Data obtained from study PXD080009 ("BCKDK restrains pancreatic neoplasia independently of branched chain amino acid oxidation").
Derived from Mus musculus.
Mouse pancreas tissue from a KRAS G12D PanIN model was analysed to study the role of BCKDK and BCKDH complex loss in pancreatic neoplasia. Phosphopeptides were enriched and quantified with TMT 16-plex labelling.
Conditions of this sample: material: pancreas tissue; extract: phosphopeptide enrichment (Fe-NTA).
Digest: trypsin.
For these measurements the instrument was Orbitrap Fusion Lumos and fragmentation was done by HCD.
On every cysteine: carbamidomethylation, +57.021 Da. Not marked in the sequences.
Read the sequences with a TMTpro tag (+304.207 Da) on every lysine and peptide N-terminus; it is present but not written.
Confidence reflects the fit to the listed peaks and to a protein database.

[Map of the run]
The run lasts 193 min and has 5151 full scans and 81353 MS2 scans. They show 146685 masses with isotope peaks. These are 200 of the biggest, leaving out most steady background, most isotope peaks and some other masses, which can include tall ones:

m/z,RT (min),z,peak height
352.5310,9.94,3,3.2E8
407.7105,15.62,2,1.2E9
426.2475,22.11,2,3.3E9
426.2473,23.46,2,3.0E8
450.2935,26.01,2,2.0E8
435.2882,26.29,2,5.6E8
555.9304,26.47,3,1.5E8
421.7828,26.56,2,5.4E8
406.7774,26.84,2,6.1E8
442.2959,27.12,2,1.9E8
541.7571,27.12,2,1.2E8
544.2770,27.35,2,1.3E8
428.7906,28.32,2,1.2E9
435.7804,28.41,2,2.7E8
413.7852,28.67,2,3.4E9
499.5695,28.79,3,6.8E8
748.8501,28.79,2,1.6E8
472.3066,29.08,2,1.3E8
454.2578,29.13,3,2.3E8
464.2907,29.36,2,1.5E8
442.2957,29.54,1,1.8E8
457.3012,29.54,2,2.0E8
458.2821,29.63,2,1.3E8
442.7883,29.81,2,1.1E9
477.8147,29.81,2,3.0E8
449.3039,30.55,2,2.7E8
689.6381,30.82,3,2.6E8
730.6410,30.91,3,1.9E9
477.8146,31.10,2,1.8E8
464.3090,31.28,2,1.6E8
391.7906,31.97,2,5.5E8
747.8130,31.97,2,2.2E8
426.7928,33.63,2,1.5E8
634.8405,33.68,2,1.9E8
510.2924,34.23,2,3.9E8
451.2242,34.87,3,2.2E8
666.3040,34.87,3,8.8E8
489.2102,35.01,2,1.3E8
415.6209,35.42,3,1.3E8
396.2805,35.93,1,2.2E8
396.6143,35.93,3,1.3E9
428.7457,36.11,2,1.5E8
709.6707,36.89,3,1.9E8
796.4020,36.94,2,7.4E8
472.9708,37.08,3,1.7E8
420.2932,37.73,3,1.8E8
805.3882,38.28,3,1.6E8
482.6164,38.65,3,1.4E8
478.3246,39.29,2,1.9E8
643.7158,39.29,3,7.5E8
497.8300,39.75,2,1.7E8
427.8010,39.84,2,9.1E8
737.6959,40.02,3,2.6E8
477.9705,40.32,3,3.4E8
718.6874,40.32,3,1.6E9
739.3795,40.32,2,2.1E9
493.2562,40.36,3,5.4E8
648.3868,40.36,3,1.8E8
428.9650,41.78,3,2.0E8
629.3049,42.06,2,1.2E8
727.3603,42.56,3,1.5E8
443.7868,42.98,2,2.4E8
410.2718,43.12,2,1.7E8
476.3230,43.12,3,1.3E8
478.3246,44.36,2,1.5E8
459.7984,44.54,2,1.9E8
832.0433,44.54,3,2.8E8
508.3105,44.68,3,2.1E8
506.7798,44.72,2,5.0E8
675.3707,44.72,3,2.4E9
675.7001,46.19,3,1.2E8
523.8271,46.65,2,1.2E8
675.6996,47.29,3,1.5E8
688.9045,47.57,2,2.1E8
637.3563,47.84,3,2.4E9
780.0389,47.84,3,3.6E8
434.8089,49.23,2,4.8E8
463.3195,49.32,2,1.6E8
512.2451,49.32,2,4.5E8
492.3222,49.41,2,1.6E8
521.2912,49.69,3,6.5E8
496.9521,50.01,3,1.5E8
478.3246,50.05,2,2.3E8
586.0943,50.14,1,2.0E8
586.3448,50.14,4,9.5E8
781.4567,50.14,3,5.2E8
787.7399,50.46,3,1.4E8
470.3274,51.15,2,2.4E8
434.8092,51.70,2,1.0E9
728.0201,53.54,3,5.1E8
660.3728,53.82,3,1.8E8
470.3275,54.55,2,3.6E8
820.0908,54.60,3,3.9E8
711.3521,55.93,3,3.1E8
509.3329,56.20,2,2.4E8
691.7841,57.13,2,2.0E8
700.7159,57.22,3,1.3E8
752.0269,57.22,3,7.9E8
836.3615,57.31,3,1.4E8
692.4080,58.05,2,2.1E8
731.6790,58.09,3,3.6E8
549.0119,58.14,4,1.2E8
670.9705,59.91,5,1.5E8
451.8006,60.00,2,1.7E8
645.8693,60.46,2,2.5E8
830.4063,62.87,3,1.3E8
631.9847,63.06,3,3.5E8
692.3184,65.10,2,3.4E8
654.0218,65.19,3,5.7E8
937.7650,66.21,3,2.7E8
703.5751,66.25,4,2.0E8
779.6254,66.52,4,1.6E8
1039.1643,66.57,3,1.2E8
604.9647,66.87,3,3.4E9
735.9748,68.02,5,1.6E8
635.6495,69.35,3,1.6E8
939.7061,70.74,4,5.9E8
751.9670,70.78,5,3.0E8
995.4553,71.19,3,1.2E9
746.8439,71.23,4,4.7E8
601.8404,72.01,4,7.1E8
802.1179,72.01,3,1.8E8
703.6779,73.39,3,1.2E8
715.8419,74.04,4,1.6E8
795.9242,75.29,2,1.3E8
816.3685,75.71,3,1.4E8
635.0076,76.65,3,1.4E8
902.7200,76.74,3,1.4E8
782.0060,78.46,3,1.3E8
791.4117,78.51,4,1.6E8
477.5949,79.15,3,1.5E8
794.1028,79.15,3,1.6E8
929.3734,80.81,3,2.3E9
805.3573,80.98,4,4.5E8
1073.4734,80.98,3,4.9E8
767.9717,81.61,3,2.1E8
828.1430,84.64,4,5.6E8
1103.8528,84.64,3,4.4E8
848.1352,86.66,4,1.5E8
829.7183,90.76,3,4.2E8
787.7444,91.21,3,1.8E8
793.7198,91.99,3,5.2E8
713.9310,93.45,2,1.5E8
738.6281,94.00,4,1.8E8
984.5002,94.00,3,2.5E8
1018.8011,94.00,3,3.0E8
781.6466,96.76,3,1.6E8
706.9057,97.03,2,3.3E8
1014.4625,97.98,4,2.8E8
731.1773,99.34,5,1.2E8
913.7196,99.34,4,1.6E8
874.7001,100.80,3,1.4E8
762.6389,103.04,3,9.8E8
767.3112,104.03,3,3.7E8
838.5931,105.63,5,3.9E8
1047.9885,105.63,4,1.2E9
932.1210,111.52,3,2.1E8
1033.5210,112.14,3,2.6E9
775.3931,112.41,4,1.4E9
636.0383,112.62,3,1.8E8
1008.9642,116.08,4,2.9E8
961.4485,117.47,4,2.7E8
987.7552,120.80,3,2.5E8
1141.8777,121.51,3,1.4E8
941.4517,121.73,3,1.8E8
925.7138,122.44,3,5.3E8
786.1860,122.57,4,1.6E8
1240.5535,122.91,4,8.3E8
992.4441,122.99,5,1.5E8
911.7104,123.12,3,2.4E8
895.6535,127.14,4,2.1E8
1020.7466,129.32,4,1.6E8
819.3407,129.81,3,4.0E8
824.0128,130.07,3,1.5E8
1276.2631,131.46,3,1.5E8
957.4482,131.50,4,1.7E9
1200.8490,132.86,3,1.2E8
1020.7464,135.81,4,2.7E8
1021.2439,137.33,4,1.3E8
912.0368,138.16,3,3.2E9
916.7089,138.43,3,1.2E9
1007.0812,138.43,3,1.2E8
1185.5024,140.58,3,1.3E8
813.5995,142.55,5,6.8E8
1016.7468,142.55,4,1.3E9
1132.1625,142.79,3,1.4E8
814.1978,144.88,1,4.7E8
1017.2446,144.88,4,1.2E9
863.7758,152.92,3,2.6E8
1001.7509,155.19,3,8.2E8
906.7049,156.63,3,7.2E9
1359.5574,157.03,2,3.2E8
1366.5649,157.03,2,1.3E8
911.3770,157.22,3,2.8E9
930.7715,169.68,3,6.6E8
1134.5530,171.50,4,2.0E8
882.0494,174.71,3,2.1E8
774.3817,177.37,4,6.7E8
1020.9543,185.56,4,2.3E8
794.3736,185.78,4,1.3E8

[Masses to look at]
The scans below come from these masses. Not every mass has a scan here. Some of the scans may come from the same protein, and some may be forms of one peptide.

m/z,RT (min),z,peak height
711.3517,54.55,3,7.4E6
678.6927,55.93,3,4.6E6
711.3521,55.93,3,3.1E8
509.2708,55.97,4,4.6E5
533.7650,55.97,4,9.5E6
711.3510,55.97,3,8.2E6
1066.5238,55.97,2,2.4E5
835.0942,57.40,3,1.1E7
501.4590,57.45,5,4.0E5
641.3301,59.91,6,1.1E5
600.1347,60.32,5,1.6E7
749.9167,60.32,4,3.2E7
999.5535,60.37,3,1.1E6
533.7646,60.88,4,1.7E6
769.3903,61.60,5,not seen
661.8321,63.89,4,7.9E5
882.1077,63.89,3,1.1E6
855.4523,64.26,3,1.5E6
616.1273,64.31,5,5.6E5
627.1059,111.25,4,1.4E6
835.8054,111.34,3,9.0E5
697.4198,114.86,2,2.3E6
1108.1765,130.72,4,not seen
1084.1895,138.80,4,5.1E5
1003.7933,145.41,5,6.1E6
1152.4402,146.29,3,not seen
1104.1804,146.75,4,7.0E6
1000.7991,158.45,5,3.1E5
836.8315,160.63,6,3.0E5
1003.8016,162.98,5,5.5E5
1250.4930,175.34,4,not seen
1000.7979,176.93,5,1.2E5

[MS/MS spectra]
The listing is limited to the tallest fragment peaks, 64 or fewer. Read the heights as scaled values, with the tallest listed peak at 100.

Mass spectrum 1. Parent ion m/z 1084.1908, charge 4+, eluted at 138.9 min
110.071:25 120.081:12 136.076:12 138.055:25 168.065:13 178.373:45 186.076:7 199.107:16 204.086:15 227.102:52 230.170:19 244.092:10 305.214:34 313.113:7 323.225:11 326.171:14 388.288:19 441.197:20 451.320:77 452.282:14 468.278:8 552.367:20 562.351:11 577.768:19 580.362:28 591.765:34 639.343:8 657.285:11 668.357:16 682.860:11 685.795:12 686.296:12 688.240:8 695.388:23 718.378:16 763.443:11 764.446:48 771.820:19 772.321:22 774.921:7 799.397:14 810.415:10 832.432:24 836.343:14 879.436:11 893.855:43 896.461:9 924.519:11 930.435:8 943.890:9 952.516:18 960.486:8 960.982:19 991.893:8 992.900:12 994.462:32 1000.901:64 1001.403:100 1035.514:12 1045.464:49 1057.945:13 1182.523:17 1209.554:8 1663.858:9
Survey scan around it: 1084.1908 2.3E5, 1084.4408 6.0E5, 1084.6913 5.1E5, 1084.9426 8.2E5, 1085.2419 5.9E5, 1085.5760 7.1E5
Proposed peptide: FSEMMDHMGGDEDVDLPEVDGADDDSQDS[+79.9663]DDEK
How sure: highly likely
Source protein: Prostaglandin E synthase 3 (Ptges3, Q9R0Q7)
Annotated peaks:
b15++ 13C 1001.40
y1 451.32
b15++ 1000.90
internal PE 227.10
b6 1045.46
b13++ 893.86
b7++ 591.77
intact tag 305.21
y6-H3PO4 994.46
y2 580.36
imm. H 110.07
y3 695.39
b11++ 13C 772.32
internal PEVD 441.20
b11++ 771.82
b7 1182.52
b3 668.36
internal PE-CO 199.11
b4 799.40
b1 452.28
internal DLP 326.17
b12++ 836.34
b9++ 13C 686.30
b9++ 685.80
imm. F 120.08
y2-H2O 562.35
b8++ 657.29
y5-H3PO4 879.44
y4 810.42
internal QD 244.09
b5 930.44
y8-H3PO4 1209.55
b15-H2O++ 991.89

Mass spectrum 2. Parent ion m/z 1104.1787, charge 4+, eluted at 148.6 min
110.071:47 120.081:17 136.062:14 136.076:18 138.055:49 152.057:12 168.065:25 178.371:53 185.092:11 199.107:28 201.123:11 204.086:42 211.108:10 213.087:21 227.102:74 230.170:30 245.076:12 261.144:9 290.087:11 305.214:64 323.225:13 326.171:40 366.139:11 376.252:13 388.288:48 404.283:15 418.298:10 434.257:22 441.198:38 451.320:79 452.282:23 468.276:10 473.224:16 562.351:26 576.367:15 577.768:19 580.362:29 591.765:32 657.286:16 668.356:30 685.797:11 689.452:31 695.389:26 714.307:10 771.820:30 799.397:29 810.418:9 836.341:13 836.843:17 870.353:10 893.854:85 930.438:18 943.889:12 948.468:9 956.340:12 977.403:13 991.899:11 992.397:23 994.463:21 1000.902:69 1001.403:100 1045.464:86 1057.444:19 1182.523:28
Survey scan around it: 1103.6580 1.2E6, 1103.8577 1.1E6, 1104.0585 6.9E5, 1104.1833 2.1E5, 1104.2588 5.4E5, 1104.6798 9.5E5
Relative to scan 1, this peptide measures about 79.95 Da heavier. Shared peaks include scan 1's b11++, b12++, b13++, b15++, y1, y2, y3 and y4.
Proposed peptide: FSEMMDHMGGDEDVDLPEVDGADDDS[+79.9663]QDS[+79.9663]DDEK
How sure: almost certain
Source protein: Prostaglandin E synthase 3 (Ptges3, Q9R0Q7)
Annotated peaks:
b15++ 13C 1001.40
b6 1045.46
b13++ 893.85
y1 451.32
internal PE 227.10
b15++ 1000.90
intact tag 305.21
imm. H 110.07
internal DLP 326.17
internal PEVD 441.20
b7++ 591.77
b11++ 771.82
b3 668.36
b4 799.40
y2 580.36
b7 1182.52
internal PE-CO 199.11
y3 695.39
y2-H2O 562.35
b15-H2O++ 13C 992.40
b1 452.28
y6-H3PO4 994.46
b16++ 1057.44
b5 930.44
imm. F 120.08
b12++ 13C 836.84
b8++ 657.29
b12++ 836.34
internal DE 245.08
b9++ 685.80
b15-H2O++ 991.90
b10++ 714.31
y4 810.42

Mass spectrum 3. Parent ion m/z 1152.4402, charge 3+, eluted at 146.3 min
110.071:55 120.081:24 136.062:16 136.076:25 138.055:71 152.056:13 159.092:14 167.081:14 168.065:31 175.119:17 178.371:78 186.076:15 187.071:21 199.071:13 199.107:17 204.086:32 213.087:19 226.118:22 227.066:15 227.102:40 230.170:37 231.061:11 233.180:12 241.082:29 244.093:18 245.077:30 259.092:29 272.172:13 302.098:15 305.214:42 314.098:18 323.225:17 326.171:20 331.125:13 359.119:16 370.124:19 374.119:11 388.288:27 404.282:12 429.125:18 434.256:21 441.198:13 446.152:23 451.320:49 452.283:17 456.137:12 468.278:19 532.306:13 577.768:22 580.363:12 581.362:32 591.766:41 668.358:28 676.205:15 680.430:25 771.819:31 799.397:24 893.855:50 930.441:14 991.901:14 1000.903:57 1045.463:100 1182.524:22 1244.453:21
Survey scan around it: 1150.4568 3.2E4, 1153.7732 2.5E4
Against scan 1, the neutral mass is about 878.44 Da lighter. Recurring here: scan 1's b4, b5, b6, b7, b7++, b11++, b13++ and b15++.
Proposed peptide: FSEMMDHMGGDEDVDLPEVDGADDDS[+79.9663]QD
How sure: highly likely
Source protein: Prostaglandin E synthase 3 (Ptges3, Q9R0Q7)
Annotated peaks:
b6 1045.46
b15++ 1000.90
imm. H 110.07
b13++ 893.86
intact tag 305.21
b7++ 591.77
b11++ 771.82
y2-NH3 245.08
b3 668.36
imm. F 120.08
b4 799.40
y4-H3PO4 446.15
b7 1182.52
y12-H3PO4 1244.45
internal DLP 326.17
y2-H2O 244.09
b1 452.28
internal GGDE 359.12
internal GDE 302.10
y6-H3PO4 676.21
b15-H2O++ 991.90
b5 930.44
internal PEVD 441.20
y3-H3PO4 331.13

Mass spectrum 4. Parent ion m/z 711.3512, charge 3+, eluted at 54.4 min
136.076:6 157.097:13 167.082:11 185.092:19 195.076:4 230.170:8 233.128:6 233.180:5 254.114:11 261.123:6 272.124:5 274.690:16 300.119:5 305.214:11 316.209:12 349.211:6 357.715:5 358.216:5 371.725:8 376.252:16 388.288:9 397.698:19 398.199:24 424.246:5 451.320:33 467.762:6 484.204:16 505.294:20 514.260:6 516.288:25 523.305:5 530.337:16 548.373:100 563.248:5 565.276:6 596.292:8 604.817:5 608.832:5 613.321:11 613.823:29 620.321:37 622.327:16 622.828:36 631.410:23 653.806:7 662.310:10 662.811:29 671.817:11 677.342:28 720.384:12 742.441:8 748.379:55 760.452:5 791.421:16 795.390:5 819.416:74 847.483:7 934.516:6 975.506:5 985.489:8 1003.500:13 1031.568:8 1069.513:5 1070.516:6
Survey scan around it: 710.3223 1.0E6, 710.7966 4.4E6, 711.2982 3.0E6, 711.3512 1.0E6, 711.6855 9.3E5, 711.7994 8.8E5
Proposed peptide: AEDGAAPSPSSET[+79.9663]PK
How sure: almost certain
Source protein: Myristoylated alanine-rich C-kinase substrate (Marcks, P26645)
Annotated peaks:
y2 548.37
b6 819.42
b5 748.38
b3 620.32
y1 451.32
b4 677.34
y7-H3PO4++ 516.29
y3-H3PO4 631.41
b2 505.29
internal PS 185.09
a6 791.42
b1 376.25
y2++ 274.69
b8 1003.50
internal PS-CO 157.10
y3-H3PO4++ 316.21
a5 720.38
internal SPS-H2O 254.11
internal PS-H2O 167.08
intact tag 305.21
y7-H3PO4 1031.57
b8-H2O 985.49
y5-H3PO4 847.48
y6-H3PO4 934.52
y6-H3PO4++ 467.76
y7++ 565.28
y4-H3PO4 760.45
y5-H3PO4++ 424.25
internal SPS 272.12
a8 975.51

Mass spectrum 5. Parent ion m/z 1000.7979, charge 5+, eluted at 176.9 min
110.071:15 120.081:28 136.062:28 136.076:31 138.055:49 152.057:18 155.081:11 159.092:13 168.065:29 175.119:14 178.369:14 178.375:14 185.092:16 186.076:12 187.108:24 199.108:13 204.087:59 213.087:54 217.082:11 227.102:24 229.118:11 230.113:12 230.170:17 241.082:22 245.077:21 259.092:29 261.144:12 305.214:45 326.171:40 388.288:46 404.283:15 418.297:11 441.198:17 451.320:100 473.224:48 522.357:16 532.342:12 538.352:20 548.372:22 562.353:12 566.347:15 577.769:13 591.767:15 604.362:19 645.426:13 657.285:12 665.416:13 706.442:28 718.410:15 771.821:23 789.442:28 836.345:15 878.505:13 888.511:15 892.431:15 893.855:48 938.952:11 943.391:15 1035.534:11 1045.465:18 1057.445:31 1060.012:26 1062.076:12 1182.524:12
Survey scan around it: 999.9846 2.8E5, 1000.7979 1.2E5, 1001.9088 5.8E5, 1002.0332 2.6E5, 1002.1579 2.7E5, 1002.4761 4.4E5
Proposed peptide: FSEMMDHMGGDEDVDLPEVDGADDDS[+79.9663]QDS[+79.9663]DDEKMPDLE via the M+1 peak
How sure: highly likely
Source protein: Prostaglandin E synthase 3 (Ptges3, Q9R0Q7)
Annotated peaks:
y4 473.22
b13++ 893.86
intact tag 305.21
internal DLP 326.17
b16++ 1057.45
imm. F 120.08
b11++ 771.82
b6 1045.47
internal PEVD 441.20
b14++ 943.39
b7++ 591.77
imm. H 110.07
b12++ 836.35
y2 261.14
b8++ 657.29
b7 1182.52

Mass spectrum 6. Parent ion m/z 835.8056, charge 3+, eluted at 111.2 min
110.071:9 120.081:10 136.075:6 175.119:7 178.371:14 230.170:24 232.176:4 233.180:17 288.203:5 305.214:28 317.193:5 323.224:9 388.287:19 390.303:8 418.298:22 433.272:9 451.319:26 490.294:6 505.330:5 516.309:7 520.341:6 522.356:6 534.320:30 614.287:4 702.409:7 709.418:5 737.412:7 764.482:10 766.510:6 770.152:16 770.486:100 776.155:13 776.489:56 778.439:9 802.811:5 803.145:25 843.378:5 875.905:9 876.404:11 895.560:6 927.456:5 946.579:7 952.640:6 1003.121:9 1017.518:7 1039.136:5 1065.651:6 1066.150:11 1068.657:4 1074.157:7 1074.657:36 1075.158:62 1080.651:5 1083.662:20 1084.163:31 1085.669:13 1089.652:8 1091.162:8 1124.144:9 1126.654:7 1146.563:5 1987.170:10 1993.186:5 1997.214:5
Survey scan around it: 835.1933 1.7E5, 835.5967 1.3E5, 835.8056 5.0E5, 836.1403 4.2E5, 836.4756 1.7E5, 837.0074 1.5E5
Proposed peptide: LSGFS[+79.9663]FKKS[+79.9663]K
How sure: almost certain
Source protein: Myristoylated alanine-rich C-kinase substrate (Marcks, P26645)
Annotated peaks:
intact tag 305.21
y1 451.32
parent-H3PO4+++ 803.15
b1 418.30
imm. F 120.08
b5-H3PO4 778.44
a1 390.30
y2-H3PO4 520.34
y5-H3PO4++ 766.51
y3-H3PO4 952.64
b8-H3PO4++ 895.56
b4 709.42
b2 505.33

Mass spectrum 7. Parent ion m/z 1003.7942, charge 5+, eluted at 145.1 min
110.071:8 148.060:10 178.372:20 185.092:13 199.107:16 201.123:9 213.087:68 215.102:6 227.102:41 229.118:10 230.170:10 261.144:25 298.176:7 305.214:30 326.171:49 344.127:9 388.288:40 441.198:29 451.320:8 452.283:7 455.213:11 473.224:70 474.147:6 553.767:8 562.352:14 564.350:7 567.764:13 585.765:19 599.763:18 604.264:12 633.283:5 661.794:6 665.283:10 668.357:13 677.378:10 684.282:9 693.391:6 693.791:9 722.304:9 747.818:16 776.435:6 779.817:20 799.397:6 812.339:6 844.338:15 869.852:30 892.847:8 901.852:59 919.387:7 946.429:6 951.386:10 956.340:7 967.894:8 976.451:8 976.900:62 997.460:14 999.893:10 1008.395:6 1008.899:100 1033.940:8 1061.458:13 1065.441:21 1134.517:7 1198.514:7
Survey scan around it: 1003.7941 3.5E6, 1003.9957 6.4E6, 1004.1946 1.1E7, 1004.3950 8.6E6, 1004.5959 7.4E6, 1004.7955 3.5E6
Against scan 2, the neutral mass is about 601.25 Da heavier. Recurring here: that scan's b1, b3 and b4.
Proposed peptide: FSEMM[+15.9949]DHMGGDEDVDLPEVDGADDDS[+79.9663]QDS[+79.9663]DDEKMPDLE
How sure: highly likely
Not ruled out: FSEM[+15.9949]MDHMGGDEDVDLPEVDGADDDS[+79.9663]QDS[+79.9663]DDEKMPDLE (less likely)
These differ only in where the modification sits.
Source protein: Prostaglandin E synthase 3 (Ptges3, Q9R0Q7)
Annotated peaks for the first candidate:
b15++ 1008.90
y4 473.22
internal PD 213.09
b13++ 901.85
internal DLP 326.17
internal PE 227.10
intact tag 305.21
internal PEVD 441.20
y2 261.14
b16++ 1065.44
b11++ 779.82
b7++ 599.76
internal PE-CO 199.11
b12++ 844.34
b6-CH4SO 997.46
internal EK 562.35
internal PD-CO 185.09
b6 1061.46
b3 668.36
y5 604.26
y4-H2O 455.21
b14++ 951.39
internal DEK 677.38
b15-H2O++ 999.89
b8++ 665.28
internal DL 229.12
y1 148.06
internal MPD 344.13
internal DL-CO 201.12
b9++ 693.79
b10++ 722.30
imm. H 110.07
b13-H2O++ 892.85
b1 452.28
internal KM 564.35
b7-CH4SO 1134.52
b7 1198.51
internal DV 215.10
b4 799.40
b5 946.43
internal EKM 693.39

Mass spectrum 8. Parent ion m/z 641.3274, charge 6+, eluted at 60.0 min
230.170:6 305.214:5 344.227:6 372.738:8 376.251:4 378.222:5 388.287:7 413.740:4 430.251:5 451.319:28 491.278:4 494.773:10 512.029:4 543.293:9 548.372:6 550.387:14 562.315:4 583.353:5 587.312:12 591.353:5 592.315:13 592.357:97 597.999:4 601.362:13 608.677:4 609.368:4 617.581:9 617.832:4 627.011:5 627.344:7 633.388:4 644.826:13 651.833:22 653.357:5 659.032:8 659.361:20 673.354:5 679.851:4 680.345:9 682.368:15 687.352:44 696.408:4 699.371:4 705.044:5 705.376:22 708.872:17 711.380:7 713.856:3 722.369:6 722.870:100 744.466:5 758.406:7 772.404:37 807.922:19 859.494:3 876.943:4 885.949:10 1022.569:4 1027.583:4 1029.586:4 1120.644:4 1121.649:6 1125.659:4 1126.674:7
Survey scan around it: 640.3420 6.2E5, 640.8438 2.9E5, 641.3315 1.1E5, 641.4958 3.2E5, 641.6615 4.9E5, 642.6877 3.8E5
Proposed peptide: GEATAERPGEAAVAS[+79.9663]SPSKANGQEN[+0.9840]GHVK
How sure: highly likely
Source protein: Myristoylated alanine-rich C-kinase substrate (Marcks, P26645)
Annotated peaks:
b12++ 722.87
b11++ 687.35
b13++ 772.40
y1 451.32
b10++ 651.83
b14++ 807.92
y2 550.39
b9++ 587.31
b16-H3PO4++ 885.95
y6++ 494.77
y13+++ 659.03
y4++ 372.74
y3++ 344.23
intact tag 305.21
y4 744.47
y5++ 430.25
b3 562.32
b2 491.28
y10++ 679.85
y5 859.49

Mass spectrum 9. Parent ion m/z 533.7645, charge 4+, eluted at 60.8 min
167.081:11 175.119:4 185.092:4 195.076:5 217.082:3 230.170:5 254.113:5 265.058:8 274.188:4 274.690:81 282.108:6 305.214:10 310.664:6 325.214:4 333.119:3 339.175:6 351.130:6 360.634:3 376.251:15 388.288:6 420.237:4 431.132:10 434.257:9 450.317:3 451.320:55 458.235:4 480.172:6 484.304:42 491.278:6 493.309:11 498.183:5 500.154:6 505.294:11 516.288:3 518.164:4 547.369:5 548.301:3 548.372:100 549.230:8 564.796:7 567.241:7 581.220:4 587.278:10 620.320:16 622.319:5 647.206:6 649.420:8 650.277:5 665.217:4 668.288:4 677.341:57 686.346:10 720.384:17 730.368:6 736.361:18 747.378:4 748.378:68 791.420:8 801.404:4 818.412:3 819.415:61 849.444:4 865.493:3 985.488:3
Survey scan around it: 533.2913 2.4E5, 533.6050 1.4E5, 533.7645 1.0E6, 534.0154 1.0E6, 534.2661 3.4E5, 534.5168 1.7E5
Same neutral mass as scan 4, in a different charge state, but 6 min later. A modification may sit on another residue here, which would move the fragments between the two sites. Recurring here: that scan's b2, b3, b4, b5, b6, y1, y2 and y2++.
Proposed peptide: AEDGAAPSPS[+79.9663]SETPK
How sure: about even
Not ruled out: AEDGAAPS[+79.9663]PSSETPK (about even); AEDGAAPSPSS[+79.9663]ETPK (less likely)
These differ only in where the modification sits.
Source protein: Myristoylated alanine-rich C-kinase substrate (Marcks, P26645)
Annotated peaks for the first candidate:
y2 548.37
y2++ 274.69
b5 748.38
b6 819.42
b4 677.34
y1 451.32
a5 720.38
b3 620.32
b1 376.25
b2 505.29
internal PS-H2O 167.08
intact tag 305.21
a6 791.42
internal PS[+79.9663] 265.06
y3 649.42
b5-H2O 730.37
internal PSPS[+79.9663]SE 665.22
internal PS 185.09
b6-H2O 801.40
y3++ 325.21
internal SE 217.08
y7-H3PO4++ 516.29
b8-H2O 985.49
y5 865.49

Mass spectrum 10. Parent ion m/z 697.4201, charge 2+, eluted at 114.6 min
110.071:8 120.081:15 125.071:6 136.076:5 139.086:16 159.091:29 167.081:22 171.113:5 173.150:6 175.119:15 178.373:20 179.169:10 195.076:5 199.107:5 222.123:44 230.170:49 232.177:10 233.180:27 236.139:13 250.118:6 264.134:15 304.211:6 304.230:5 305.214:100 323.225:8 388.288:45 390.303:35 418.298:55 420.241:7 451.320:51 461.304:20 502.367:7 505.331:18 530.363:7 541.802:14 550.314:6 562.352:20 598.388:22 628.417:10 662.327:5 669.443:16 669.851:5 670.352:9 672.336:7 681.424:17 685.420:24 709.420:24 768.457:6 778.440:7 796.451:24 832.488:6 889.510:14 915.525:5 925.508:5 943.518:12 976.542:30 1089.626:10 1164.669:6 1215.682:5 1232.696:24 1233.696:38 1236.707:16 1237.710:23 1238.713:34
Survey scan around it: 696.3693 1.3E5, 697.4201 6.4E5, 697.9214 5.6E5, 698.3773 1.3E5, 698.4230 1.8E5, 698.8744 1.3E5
Against scan 6, this peptide measures about 1111.57 Da lighter. The peaks in common include scan 6's b1, b2, b4 and y1.
Proposed peptide: LSGFSFK
How sure: almost certain
Source protein: Myristoylated alanine-rich C-kinase substrate (Marcks, P26645)
Annotated peaks:
intact tag 305.21
b1 418.30
y1 451.32
a1 390.30
y6 976.54
b4 709.42
b5 796.45
y3 685.42
y2 598.39
b3 562.35
b2 505.33
a4 681.42
imm. F 120.08
y5 889.51
b6 943.52
b5-H2O 778.44
a5 768.46
y4 832.49
a6 915.53
b6-H2O 925.51

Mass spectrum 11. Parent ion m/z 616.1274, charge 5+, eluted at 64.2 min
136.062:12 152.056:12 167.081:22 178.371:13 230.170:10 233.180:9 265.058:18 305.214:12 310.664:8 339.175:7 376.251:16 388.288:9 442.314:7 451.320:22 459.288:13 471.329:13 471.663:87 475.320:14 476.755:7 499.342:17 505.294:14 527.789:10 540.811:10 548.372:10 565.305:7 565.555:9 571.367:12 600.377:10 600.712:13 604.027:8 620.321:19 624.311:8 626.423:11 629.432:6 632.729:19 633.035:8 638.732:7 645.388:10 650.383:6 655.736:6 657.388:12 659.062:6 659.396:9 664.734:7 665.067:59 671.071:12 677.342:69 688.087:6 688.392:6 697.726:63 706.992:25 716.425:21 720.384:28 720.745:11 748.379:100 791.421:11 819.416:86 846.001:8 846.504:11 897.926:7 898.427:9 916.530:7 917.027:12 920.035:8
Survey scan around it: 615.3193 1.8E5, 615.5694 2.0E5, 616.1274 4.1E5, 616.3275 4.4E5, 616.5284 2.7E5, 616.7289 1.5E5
Proposed peptide: AEDGAAPS[+79.9663]PSSET[+79.9663]PKKK
How sure: less likely
Not ruled out: AEDGAAPS[+79.9663]PS[+79.9663]SETPKKK (less likely); AEDGAAPS[+79.9663]PSS[+79.9663]ETPKKK (less likely); AEDGAAPSPSS[+79.9663]ET[+79.9663]PKKK (less likely)
These differ only in where the modification sits.
Source protein: Myristoylated alanine-rich C-kinase substrate (Marcks, P26645), if the peptide is right
Annotated peaks for the first candidate:
b5 748.38
y4+++ 471.66
b6 819.42
b4 677.34
a5 720.38
y4++ 706.99
y1 451.32
b3 620.32
internal PS[+79.9663] 265.06
b1 376.25
b2 505.29
intact tag 305.21
a6 791.42
y8+++ 633.04
y7+++ 604.03
y2++ 442.31

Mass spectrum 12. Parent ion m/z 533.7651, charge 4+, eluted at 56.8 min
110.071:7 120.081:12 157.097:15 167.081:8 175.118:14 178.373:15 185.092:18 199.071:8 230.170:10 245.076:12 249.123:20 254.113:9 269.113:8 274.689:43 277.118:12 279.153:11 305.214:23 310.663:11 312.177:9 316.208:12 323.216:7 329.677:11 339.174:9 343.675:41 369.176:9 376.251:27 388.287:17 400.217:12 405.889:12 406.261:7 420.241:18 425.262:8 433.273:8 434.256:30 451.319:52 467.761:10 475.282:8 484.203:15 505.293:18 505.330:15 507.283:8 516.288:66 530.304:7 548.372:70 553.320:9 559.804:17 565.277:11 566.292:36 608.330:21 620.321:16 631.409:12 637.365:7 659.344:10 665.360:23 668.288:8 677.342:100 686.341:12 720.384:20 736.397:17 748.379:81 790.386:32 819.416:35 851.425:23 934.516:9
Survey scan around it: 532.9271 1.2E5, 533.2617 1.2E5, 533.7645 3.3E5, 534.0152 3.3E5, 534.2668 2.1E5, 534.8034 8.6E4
The same neutral mass as scan 4, in a different charge state, but 2 min later. Recurring here: scan 4's b3, b4, b5, b6, y1, y2, y2++ and y7++.
Proposed peptide: AEDGAAPSPSSET[+79.9663]PK
How sure: highly likely
Source protein: Myristoylated alanine-rich C-kinase substrate (Marcks, P26645)
Annotated peaks:
b4 677.34
b5 748.38
y2 548.37
y7-H3PO4++ 516.29
y1 451.32
y2++ 274.69
b6 819.42
b1 376.25
intact tag 305.21
y9-H3PO4++ 608.33
a5 720.38
internal PS 185.09
b2 505.29
y8-H3PO4++ 559.80
b3 620.32
internal PS-CO 157.10
internal ED 245.08
y3-H3PO4 631.41
y3-H3PO4++ 316.21
y7++ 565.28
y6-H3PO4++ 467.76
y6-H3PO4 934.52
internal PSPS 369.18
internal PS-H2O 167.08

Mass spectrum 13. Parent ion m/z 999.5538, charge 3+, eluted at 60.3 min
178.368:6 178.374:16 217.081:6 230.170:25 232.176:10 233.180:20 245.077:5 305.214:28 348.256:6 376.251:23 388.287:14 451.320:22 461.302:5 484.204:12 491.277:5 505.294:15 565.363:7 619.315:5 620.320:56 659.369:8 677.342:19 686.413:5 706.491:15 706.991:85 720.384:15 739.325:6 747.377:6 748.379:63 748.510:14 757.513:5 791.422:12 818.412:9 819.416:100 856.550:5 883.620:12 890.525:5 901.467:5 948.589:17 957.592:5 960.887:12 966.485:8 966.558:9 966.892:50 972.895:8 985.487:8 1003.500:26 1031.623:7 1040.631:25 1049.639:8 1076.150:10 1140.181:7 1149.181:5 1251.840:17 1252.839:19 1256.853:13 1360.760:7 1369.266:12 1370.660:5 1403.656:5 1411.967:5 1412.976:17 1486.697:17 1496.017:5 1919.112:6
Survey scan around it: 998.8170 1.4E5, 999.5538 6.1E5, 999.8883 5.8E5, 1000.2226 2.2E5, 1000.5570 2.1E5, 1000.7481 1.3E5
Relative to scan 4, this peptide measures about 864.61 Da heavier. Recurring here: that scan's b1, b2, b3, b4, b5, b6, b8 and y1. Shifted by that mass, divided by the ion's charge: that scan's y2 to 1412.98 (y4 here), y2++ to 706.99 (y4++ here).
Proposed peptide: AEDGAAPSPSSET[+79.9663]PKKK
How sure: almost certain
Source protein: Myristoylated alanine-rich C-kinase substrate (Marcks, P26645)
Annotated peaks:
b6 819.42
y4++ 706.99
b5 748.38
b3 620.32
parent-H3PO4+++ 966.89
intact tag 305.21
b8 1003.50
y11-H3PO4++ 1040.63
b1 376.25
y1 451.32
b4 677.34
y4 1412.98
y9-H3PO4++ 948.59
b13-H3PO4 1486.70
b2 505.29
a5 720.38
y5-H3PO4++ 748.51
a6 791.42
y2 883.62
y12-H3PO4++ 1076.15
b8-H2O 985.49
y14-H3PO4++ 1140.18
internal SE 217.08
a1 348.26
b12 1403.66
internal ED 245.08
y5-H3PO4 1496.02
y7-H3PO4++ 856.55

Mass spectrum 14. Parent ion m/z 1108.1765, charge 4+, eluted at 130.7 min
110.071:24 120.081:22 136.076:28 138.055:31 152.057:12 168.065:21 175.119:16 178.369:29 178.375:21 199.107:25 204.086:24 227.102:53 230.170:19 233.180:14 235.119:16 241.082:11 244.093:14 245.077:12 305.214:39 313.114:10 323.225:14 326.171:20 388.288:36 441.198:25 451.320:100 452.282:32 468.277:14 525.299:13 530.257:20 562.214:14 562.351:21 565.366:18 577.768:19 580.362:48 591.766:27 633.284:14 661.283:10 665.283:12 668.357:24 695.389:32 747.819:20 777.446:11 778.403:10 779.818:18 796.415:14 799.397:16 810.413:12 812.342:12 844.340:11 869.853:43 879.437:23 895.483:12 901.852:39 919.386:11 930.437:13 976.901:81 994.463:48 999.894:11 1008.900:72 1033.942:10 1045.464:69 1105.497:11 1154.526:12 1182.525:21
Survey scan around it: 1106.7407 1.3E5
Compared with scan 2, the neutral mass is about 15.99 Da heavier. Shared peaks include that scan's b5, b6, b7, b7++, y1, y2, y3 and y4. Shifted by that mass, divided by the ion's charge: that scan's b8++ to 665.28, b11++ to 779.82, b12++ to 844.34, b13++ to 901.85, b15++ to 1008.90.
Proposed peptide: FSEMMDHM[+15.9949]GGDEDVDLPEVDGADDDS[+79.9663]QDS[+79.9663]DDEK
How sure: almost certain
Source protein: Prostaglandin E synthase 3 (Ptges3, Q9R0Q7)
Annotated peaks:
y1 451.32
b15++ 1008.90
b6 1045.46
internal PE 227.10
y2 580.36
y6-H3PO4 994.46
b13++ 901.85
intact tag 305.21
b1 452.28
y3 695.39
b7++ 591.77
internal PEVD 441.20
internal PE-CO 199.11
b3 668.36
imm. H 110.07
y5-H3PO4 879.44
imm. F 120.08
y2-H2O 562.35
b7 1182.53
internal DLP 326.17
b11++ 779.82
b4 799.40
internal QD 244.09
b5 930.44
internal DE 245.08
y4 810.41
b8++ 665.28
a7 1154.53
b12++ 844.34
b15-H2O++ 999.89

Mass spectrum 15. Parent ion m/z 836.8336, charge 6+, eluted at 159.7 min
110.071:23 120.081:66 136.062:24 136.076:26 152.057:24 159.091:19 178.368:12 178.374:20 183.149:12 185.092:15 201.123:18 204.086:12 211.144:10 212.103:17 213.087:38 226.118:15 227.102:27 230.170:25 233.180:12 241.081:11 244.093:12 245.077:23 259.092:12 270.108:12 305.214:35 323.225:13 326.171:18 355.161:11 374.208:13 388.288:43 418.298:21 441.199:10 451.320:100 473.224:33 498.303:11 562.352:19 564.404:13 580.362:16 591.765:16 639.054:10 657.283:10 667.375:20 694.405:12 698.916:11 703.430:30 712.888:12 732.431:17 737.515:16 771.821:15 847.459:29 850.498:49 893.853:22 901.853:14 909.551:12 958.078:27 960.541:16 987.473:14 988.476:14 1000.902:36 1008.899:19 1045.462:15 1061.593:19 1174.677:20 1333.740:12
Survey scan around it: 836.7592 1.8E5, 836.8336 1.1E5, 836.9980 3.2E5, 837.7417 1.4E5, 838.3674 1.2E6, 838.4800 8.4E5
Proposed peptide: FSEMMDHMGGDEDVDLPEVDGADDDS[+79.9663]QDS[+79.9663]DDEKM[+15.9949]PDLE via the M+1 peak
How sure: about even
Not ruled out: FSEMMDHMGGDEDVDLP[+15.9949]EVDGADDDS[+79.9663]QDS[+79.9663]DDEKMPDLE via the M+1 peak (less likely)
These differ only in where the modification sits.
Source protein: Prostaglandin E synthase 3 (Ptges3, Q9R0Q7), if the peptide is right
Annotated peaks for the first candidate:
imm. F 120.08
b15++ 1000.90
intact tag 305.21
y4 473.22
imm. H 110.07
b13++ 893.85
b7++ 591.77
b6 1045.46
b11++ 771.82
b8++ 657.28

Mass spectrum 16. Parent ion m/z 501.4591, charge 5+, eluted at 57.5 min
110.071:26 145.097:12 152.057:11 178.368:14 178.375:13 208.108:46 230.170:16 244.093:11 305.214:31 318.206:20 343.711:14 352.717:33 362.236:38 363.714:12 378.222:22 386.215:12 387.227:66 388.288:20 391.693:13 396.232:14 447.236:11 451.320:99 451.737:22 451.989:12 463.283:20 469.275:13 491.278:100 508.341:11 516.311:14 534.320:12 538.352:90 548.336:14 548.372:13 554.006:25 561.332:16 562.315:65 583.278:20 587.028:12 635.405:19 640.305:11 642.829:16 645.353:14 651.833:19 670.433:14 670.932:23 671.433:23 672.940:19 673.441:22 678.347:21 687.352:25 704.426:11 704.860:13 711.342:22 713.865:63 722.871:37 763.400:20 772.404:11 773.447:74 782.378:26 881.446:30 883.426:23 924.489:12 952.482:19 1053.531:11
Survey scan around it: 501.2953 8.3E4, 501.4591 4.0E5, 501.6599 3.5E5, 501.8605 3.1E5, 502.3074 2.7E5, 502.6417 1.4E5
Against scan 8, this peptide measures about 1339.66 Da lighter. Shared peaks include scan 8's b2, b3, b10++, b11++, b12++, b13++ and y1.
Proposed peptide: GEATAERPGEAAVASS[+79.9663]PSK
How sure: highly likely
Source protein: Myristoylated alanine-rich C-kinase substrate (Marcks, P26645)
Annotated peaks:
b2 491.28
y1 451.32
y2 538.35
b3 562.32
b12-H2O++ 713.87
b1 362.24
b12++ 722.87
y4-H3PO4++ 352.72
intact tag 305.21
b11++ 687.35
b11-H2O++ 678.35
y3++ 318.21
b13-H2O++ 763.40
a2 463.28
y3 635.41
b10++ 651.83
b10-H2O++ 642.83
b4-H2O 645.35
y5-H3PO4++ 396.23
a3 534.32
b13++ 772.40
y4-H3PO4 704.43

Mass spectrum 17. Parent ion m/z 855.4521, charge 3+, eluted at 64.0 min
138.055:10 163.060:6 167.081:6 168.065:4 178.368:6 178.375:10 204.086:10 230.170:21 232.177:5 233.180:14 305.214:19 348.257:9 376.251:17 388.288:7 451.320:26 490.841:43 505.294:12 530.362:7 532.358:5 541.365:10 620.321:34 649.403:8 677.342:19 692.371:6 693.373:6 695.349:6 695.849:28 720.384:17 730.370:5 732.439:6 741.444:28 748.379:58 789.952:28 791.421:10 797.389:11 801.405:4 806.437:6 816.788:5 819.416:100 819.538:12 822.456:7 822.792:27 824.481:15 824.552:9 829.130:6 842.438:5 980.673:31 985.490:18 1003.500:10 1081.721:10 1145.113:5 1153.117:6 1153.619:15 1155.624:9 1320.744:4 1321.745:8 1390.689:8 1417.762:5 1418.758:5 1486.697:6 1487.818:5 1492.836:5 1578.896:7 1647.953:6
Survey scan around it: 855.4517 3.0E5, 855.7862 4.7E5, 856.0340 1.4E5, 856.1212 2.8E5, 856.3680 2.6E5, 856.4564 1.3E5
Against scan 4, the neutral mass is about 432.30 Da heavier. Recurring here: that scan's b1, b2, b3, b4, b5, b6 and y1. Moved by the same mass, divided by the ion's charge: scan 4's y2 to 980.67 (y3 here), y2++ to 490.84 (y3++ here).
Proposed peptide: AEDGAAPS[+79.9663]PSSETPKK
How sure: more likely than not
Not ruled out: AEDGAAPSPS[+79.9663]SETPKK (less likely)
These differ only in where the modification sits.
Source protein: Myristoylated alanine-rich C-kinase substrate (Marcks, P26645)
Annotated peaks for the first candidate:
b6 819.42
b5 748.38
y3++ 490.84
b3 620.32
y3 980.67
y8++ 741.44
parent-H3PO4+++ 822.79
y1 451.32
intact tag 305.21
b4 677.34
b8-H3PO4 985.49
b1 376.25
a5 720.38
y10-H3PO4++ 824.48
b2 505.29
a6 791.42
y4++ 541.37
y4 1081.72
a1 348.26
y6++ 649.40
internal PK 530.36
b13-H3PO4 1486.70
y8-H2O++ 732.44
y10-H3PO4 1647.95
y4-H2O++ 532.36
b5-H2O 730.37
b6-H2O 801.41

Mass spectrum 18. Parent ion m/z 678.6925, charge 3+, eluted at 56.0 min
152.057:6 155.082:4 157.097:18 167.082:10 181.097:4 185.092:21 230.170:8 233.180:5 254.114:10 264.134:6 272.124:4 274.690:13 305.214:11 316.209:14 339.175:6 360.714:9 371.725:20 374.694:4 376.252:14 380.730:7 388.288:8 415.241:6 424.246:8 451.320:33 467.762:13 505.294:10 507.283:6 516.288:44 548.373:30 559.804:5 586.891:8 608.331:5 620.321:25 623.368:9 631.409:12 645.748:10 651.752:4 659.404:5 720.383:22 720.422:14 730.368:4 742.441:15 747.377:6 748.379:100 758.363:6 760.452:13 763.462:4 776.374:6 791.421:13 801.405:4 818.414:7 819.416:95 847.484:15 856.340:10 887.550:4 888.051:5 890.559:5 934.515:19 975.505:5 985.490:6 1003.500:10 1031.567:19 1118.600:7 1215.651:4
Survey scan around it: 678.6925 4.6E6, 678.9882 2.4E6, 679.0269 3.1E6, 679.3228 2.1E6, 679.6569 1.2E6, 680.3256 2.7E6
Compared with scan 12, this peptide measures about 97.98 Da lighter. Recurring here: scan 12's b1, b2, b3, b5, b6, y1, y2 and y2++. Moved by the same mass, divided by the ion's charge: that scan's y7++ to 516.29.
Proposed peptide: AEDGAAPSPSSET[-18.0106]PK
How sure: highly likely
Source protein: Myristoylated alanine-rich C-kinase substrate (Marcks, P26645)
Annotated peaks:
b5 748.38
b6 819.42
y7++ 516.29
y1 451.32
y2 548.37
b3 620.32
a5 720.38
internal PS 185.09
y4-H2O++ 371.73
y6 934.52
y7 1031.57
internal PS-CO 157.10
y5 847.48
y4-H2O 742.44
b1 376.25
y3++ 316.21
y4 760.45
a6 791.42
y6++ 467.76
y2++ 274.69
y3 631.41
intact tag 305.21
b8 1003.50
b2 505.29
internal PS-H2O 167.08
internal SPS-H2O 254.11
y5++ 424.25
y4++ 380.73
y8 1118.60
b8-H2O 985.49
y5-H2O++ 415.24
y7-H2O++ 507.28
y9++ 608.33
y8++ 559.80
a8 975.51
internal SPS 272.12
y9 1215.65
b5-H2O 730.37
b6-H2O 801.41
internal T[-18.0106]P 181.10

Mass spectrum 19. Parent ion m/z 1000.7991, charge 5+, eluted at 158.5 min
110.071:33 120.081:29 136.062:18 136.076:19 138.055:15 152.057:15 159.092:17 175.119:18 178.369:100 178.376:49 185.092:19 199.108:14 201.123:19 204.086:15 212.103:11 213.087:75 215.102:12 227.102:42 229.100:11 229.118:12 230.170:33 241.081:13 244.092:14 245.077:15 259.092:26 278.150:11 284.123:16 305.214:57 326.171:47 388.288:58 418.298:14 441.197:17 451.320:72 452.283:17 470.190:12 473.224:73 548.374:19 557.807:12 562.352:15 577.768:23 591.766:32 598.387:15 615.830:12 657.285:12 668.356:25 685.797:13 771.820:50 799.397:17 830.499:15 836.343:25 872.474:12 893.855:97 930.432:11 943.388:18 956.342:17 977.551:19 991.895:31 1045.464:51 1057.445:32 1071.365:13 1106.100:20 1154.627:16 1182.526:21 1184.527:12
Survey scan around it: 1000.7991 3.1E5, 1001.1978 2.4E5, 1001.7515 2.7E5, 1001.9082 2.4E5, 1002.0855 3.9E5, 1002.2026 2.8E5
Proposed peptide: FSEMMDHMGGDEDVDLPEVDGADDDS[+79.9663]QDS[+79.9663]DDEKMPDLE via the M+1 peak
How sure: highly likely
Source protein: Prostaglandin E synthase 3 (Ptges3, Q9R0Q7)
Annotated peaks:
b13++ 893.86
y4 473.22
intact tag 305.21
b6 1045.46
b11++ 771.82
internal DLP 326.17
imm. H 110.07
b7++ 591.77
b16++ 1057.45
b15-H2O++ 991.90
imm. F 120.08
b3 668.36
b12++ 836.34
b7 1182.53
b14++ 943.39
b1 452.28
internal PEVD 441.20
b4 799.40
internal DGA 244.09
b9++ 685.80
b8++ 657.29
b5 930.43

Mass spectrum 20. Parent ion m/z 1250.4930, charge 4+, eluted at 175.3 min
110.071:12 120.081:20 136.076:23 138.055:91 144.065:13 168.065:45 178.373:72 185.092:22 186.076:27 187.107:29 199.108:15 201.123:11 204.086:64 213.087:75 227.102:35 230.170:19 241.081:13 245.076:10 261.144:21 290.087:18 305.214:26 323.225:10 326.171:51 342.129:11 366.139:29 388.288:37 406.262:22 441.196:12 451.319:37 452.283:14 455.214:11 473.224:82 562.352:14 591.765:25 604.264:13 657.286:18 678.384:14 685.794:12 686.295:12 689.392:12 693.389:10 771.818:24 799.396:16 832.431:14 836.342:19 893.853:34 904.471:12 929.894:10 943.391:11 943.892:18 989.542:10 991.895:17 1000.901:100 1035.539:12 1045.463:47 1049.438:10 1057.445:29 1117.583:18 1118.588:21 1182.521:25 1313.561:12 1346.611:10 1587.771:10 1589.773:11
Compared with scan 7, the neutral mass is about 15.99 Da lighter. Shared peaks include that scan's b1, b4, y2, y4 and y5. Moved by the same mass, divided by the ion's charge: scan 7's b6 to 1045.46, b7 to 1182.52, b7++ to 591.77, b8++ to 657.29, b9++ to 685.79.
Proposed peptide: FSEMMDHMGGDEDVDLPEVDGADDDS[+79.9663]QDS[+79.9663]DDEKMPDLE
How sure: highly likely
Source protein: Prostaglandin E synthase 3 (Ptges3, Q9R0Q7)
Annotated peaks:
b15++ 1000.90
y4 473.22
internal DLP 326.17
b6 1045.46
b13++ 893.85
b16++ 1057.45
intact tag 305.21
b7++ 591.77
b7 1182.52
b11++ 771.82
y2 261.14
imm. F 120.08
b12++ 836.34
b14++ 13C 943.89
b8++ 657.29
b15-H2O++ 991.90
b4 799.40
b1 452.28
y5 604.26
internal PEVD 441.20
b8 1313.56
imm. H 110.07
b9++ 13C 686.30
b9++ 685.79
b14++ 943.39
y4-H2O 455.21
internal EKM 693.39

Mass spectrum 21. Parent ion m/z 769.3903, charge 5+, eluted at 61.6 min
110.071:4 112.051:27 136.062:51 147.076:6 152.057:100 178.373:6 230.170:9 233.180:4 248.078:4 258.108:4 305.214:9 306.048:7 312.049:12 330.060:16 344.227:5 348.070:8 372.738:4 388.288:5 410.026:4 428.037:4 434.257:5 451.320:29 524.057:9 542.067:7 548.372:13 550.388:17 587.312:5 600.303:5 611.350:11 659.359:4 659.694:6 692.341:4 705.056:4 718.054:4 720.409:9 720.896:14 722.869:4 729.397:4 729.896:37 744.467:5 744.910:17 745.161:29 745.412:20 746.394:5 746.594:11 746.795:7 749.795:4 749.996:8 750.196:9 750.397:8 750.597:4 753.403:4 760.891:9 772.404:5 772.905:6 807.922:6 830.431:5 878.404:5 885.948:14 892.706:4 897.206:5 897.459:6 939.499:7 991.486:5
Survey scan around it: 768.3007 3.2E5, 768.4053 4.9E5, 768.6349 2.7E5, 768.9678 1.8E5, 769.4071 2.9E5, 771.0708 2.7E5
The same neutral mass as scan 8, at another charge, but 2 min later. A modification may sit on another residue here, which would move the fragments between the two sites. Shared peaks include scan 8's b12++, b13++, b14++, y1, y2, y3++, y4 and y4++.
Proposed peptide: GEATAERPGEAAVASS[+79.9663]PSKAN[+0.9840]GQENGHVK
How sure: about even
Not ruled out: GEATAERPGEAAVASS[+79.9663]PSKANGQEN[+0.9840]GHVK (less likely)
Source protein: Myristoylated alanine-rich C-kinase substrate (Marcks, P26645)
Annotated peaks for the first candidate:
y1 451.32
y2 550.39
b16-H3PO4++ 885.95
intact tag 305.21
parent-H3PO4^5 13C2 750.20
parent-H3PO4^5 13C3 750.40
parent-H3PO4^5 13C 750.00
b14++ 807.92
b13++ 13C 772.91
y3++ 344.23
b9++ 587.31
y4 744.47
b13++ 772.40
b12++ 722.87
imm. H 110.07
y4++ 372.74
parent-H3PO4^5 749.80

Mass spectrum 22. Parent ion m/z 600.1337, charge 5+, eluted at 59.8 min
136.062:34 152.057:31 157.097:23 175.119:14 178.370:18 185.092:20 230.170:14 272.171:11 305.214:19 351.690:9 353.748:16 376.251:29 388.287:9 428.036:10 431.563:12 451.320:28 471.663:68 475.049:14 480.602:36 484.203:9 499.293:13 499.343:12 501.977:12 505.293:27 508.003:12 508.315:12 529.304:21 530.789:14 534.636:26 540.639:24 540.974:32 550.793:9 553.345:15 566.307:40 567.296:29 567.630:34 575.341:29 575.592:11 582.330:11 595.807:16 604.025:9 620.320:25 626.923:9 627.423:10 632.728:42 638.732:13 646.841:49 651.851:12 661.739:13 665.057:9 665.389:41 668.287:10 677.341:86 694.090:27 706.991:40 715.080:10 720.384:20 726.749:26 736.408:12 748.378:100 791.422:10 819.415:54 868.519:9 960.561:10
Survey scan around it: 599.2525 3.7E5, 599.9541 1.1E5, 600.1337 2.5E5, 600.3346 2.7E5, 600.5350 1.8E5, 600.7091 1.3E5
Proposed peptide: AEDGAAPS[+79.9663]PSSETPKKK
How sure: about even
Not ruled out: AEDGAAPSPSSET[+79.9663]PKKK (less likely); AEDGAAPSPS[+79.9663]SETPKKK (less likely); AEDGAAPSPSS[+79.9663]ETPKKK (less likely)
These differ only in where the modification sits.
Source protein: Myristoylated alanine-rich C-kinase substrate (Marcks, P26645)
Annotated peaks for the first candidate:
b5 748.38
b4 677.34
y4+++ 471.66
b6 819.42
y4++ 706.99
b1 376.25
y1 451.32
b2 505.29
y11+++ 726.75
b3 620.32
a5 720.38
intact tag 305.21
y9+++ 638.73
a6 791.42

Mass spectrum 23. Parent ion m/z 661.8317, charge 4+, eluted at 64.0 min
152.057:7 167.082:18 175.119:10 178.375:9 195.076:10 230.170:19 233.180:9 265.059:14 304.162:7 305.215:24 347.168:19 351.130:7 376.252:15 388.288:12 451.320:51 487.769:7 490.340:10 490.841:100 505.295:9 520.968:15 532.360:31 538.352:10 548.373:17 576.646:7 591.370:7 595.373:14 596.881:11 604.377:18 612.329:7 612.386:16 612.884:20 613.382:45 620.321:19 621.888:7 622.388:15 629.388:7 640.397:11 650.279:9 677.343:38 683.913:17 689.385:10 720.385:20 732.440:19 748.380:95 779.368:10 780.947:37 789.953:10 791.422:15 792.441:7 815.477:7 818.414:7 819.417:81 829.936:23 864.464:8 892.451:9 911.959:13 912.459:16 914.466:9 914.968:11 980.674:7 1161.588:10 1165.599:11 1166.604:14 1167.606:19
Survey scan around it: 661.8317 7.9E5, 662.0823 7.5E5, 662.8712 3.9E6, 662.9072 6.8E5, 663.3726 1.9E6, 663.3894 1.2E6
Relative to scan 13, the neutral mass is about 352.34 Da lighter. The peaks in common include scan 13's b1, b2, b3, b4, b5, b6 and y1.
Proposed peptide: AEDGAAPS[+79.9663]PSSET[+79.9663]PKK
How sure: almost certain
Source protein: Myristoylated alanine-rich C-kinase substrate (Marcks, P26645)
Annotated peaks:
y3++ 490.84
b5 748.38
b6 819.42
y1 451.32
b4 677.34
y4-H3PO4++ 532.36
intact tag 305.22
a5 720.39
y8-H3PO4++ 732.44
b3 620.32
y7-H3PO4++ 683.91
b1 376.25
a6 791.42
internal PS[+79.9663] 265.06
y6-H3PO4++ 640.40
y5-H3PO4++ 596.88
y6++ 689.39
b2 505.30
y10-H3PO4++ 864.46
y3 980.67

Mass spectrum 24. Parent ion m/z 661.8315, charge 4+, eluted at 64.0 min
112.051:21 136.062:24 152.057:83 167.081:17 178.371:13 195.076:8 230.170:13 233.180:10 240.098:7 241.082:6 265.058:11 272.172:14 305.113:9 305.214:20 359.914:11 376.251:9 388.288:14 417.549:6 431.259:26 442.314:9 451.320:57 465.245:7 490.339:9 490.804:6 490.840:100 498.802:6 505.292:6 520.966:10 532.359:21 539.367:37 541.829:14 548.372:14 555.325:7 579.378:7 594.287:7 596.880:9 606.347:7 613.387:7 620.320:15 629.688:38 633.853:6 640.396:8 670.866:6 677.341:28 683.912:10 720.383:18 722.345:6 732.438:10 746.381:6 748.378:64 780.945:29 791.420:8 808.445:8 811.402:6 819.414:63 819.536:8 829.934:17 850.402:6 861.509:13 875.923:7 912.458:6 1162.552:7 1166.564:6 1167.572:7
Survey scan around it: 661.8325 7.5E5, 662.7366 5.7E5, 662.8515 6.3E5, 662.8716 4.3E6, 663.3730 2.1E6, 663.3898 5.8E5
The same precursor as scan 23 and at about the same time. Recurring here: scan 23's b1, b2, b3, b4, b5, b6, y1 and y3++.
Proposed peptide: AEDGAAPS[+79.9663]PSSET[+79.9663]PKK
How sure: almost certain
Source protein: Myristoylated alanine-rich C-kinase substrate (Marcks, P26645)
Annotated peaks:
y3++ 490.84
b5 748.38
b6 819.41
y1 451.32
b4 677.34
y4-H3PO4++ 532.36
intact tag 305.21
a5 720.38
b3 620.32
y7-H3PO4++ 683.91
y8-H3PO4++ 732.44
y5-H3PO4++ 596.88
b1 376.25
y2++ 442.31
a6 791.42
y6-H3PO4++ 640.40
b2 505.29

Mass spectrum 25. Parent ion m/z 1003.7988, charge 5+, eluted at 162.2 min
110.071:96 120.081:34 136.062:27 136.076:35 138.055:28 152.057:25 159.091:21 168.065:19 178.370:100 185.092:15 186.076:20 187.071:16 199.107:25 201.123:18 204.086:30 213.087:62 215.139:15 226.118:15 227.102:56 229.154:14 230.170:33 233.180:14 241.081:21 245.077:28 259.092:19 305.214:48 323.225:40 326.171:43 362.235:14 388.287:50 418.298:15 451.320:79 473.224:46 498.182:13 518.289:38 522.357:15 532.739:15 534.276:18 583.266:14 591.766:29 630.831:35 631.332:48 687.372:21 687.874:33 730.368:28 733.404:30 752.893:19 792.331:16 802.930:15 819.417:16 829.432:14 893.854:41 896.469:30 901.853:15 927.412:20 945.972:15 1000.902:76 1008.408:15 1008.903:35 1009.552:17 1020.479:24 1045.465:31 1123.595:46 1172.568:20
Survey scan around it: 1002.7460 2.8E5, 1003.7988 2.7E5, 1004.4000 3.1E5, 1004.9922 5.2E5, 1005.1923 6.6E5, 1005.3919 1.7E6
Proposed peptide: FSEMMDHMGGDEDVDLPEVDGADDDS[+79.9663]QDS[+79.9663]DDEKM[+15.9949]PDLE
How sure: about even
Not ruled out: FSEMMDHM[+15.9949]GGDEDVDLPEVDGADDDS[+79.9663]QDS[+79.9663]DDEKMPDLE (less likely)
These differ only in where the modification sits.
Source protein: Prostaglandin E synthase 3 (Ptges3, Q9R0Q7), if the peptide is right
Annotated peaks for the first candidate:
imm. H 110.07
b15++ 1000.90
intact tag 305.21
y4 473.22
b13++ 893.85
imm. F 120.08
b6 1045.47
b7++ 591.77

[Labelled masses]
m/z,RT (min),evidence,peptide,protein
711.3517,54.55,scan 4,AEDGAAPSPSSET[+79.9663]PK,Marcks
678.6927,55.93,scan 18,AEDGAAPSPSSET[-18.0106]PK,Marcks
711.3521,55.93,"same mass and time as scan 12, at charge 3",AEDGAAPSPSSET[+79.9663]PK,Marcks
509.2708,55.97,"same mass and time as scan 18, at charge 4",AEDGAAPSPSSET[-18.0106]PK,Marcks
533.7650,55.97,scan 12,AEDGAAPSPSSET[+79.9663]PK,Marcks
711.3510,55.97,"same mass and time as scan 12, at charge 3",AEDGAAPSPSSET[+79.9663]PK,Marcks
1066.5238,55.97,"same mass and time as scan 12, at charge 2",AEDGAAPSPSSET[+79.9663]PK,Marcks
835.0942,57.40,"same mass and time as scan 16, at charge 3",GEATAERPGEAAVASS[+79.9663]PSK,Marcks
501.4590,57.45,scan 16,GEATAERPGEAAVASS[+79.9663]PSK,Marcks
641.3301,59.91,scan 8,GEATAERPGEAAVAS[+79.9663]SPSKANGQEN[+0.9840]GHVK,Marcks
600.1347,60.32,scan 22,AEDGAAPS[+79.9663]PSSETPKKK (site uncertain),Marcks
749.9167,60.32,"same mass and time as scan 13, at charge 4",AEDGAAPSPSSET[+79.9663]PKKK,Marcks
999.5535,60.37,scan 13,AEDGAAPSPSSET[+79.9663]PKKK,Marcks
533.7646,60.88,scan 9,AEDGAAPSPS[+79.9663]SETPK (site uncertain),Marcks
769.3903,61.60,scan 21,GEATAERPGEAAVASS[+79.9663]PSKAN[+0.9840]GQENGHVK (uncertain),Marcks
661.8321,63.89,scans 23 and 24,AEDGAAPS[+79.9663]PSSET[+79.9663]PKK,Marcks
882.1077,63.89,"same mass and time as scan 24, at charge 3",AEDGAAPS[+79.9663]PSSET[+79.9663]PKK,Marcks
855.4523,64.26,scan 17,AEDGAAPS[+79.9663]PSSETPKK (site uncertain),Marcks
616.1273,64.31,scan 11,AEDGAAPS[+79.9663]PSSET[+79.9663]PKKK (only a guess),"Marcks, if the peptide is right"
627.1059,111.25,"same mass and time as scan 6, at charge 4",LSGFS[+79.9663]FKKS[+79.9663]K,Marcks
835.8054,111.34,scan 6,LSGFS[+79.9663]FKKS[+79.9663]K,Marcks
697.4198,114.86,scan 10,LSGFSFK,Marcks
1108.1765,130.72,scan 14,FSEMMDHM[+15.9949]GGDEDVDLPEVDGADDDS[+79.9663]QDS[+79.9663]DDEK,Ptges3
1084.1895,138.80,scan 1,FSEMMDHMGGDEDVDLPEVDGADDDSQDS[+79.9663]DDEK,Ptges3
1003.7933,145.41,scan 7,FSEMM[+15.9949]DHMGGDEDVDLPEVDGADDDS[+79.9663]QDS[+79.9663]DDEKMPDLE (site uncertain),Ptges3
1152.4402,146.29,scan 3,FSEMMDHMGGDEDVDLPEVDGADDDS[+79.9663]QD,Ptges3
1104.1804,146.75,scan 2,FSEMMDHMGGDEDVDLPEVDGADDDS[+79.9663]QDS[+79.9663]DDEK,Ptges3
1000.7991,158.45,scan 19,FSEMMDHMGGDEDVDLPEVDGADDDS[+79.9663]QDS[+79.9663]DDEKMPDLE via the M+1 peak,Ptges3
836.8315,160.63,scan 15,FSEMMDHMGGDEDVDLPEVDGADDDS[+79.9663]QDS[+79.9663]DDEKM[+15.9949]PDLE via the M+1 peak (only a guess),"Ptges3, if the peptide is right"
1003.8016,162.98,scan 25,FSEMMDHMGGDEDVDLPEVDGADDDS[+79.9663]QDS[+79.9663]DDEKM[+15.9949]PDLE (only a guess),"Ptges3, if the peptide is right"
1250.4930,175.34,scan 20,FSEMMDHMGGDEDVDLPEVDGADDDS[+79.9663]QDS[+79.9663]DDEKMPDLE,Ptges3
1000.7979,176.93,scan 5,FSEMMDHMGGDEDVDLPEVDGADDDS[+79.9663]QDS[+79.9663]DDEKMPDLE via the M+1 peak,Ptges3

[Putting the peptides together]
- Scans 1, 2, 3, 5, 7, 14, 19 and 20: 3 peptides of Prostaglandin E synthase 3 (Ptges3, Q9R0Q7). These scans cover residues 123-160 of its 160 residues. Scans 15 and 25 may belong here too.
- Scans 4, 6, 8, 9, 10, 12, 13, 16, 17, 18, 21, 22, 23 and 24: 7 peptides of Myristoylated alanine-rich C-kinase substrate (Marcks, P26645). These scans cover residues 12-40, 131-147 and 159-168 of its 309 residues. Scan 11 may belong here too.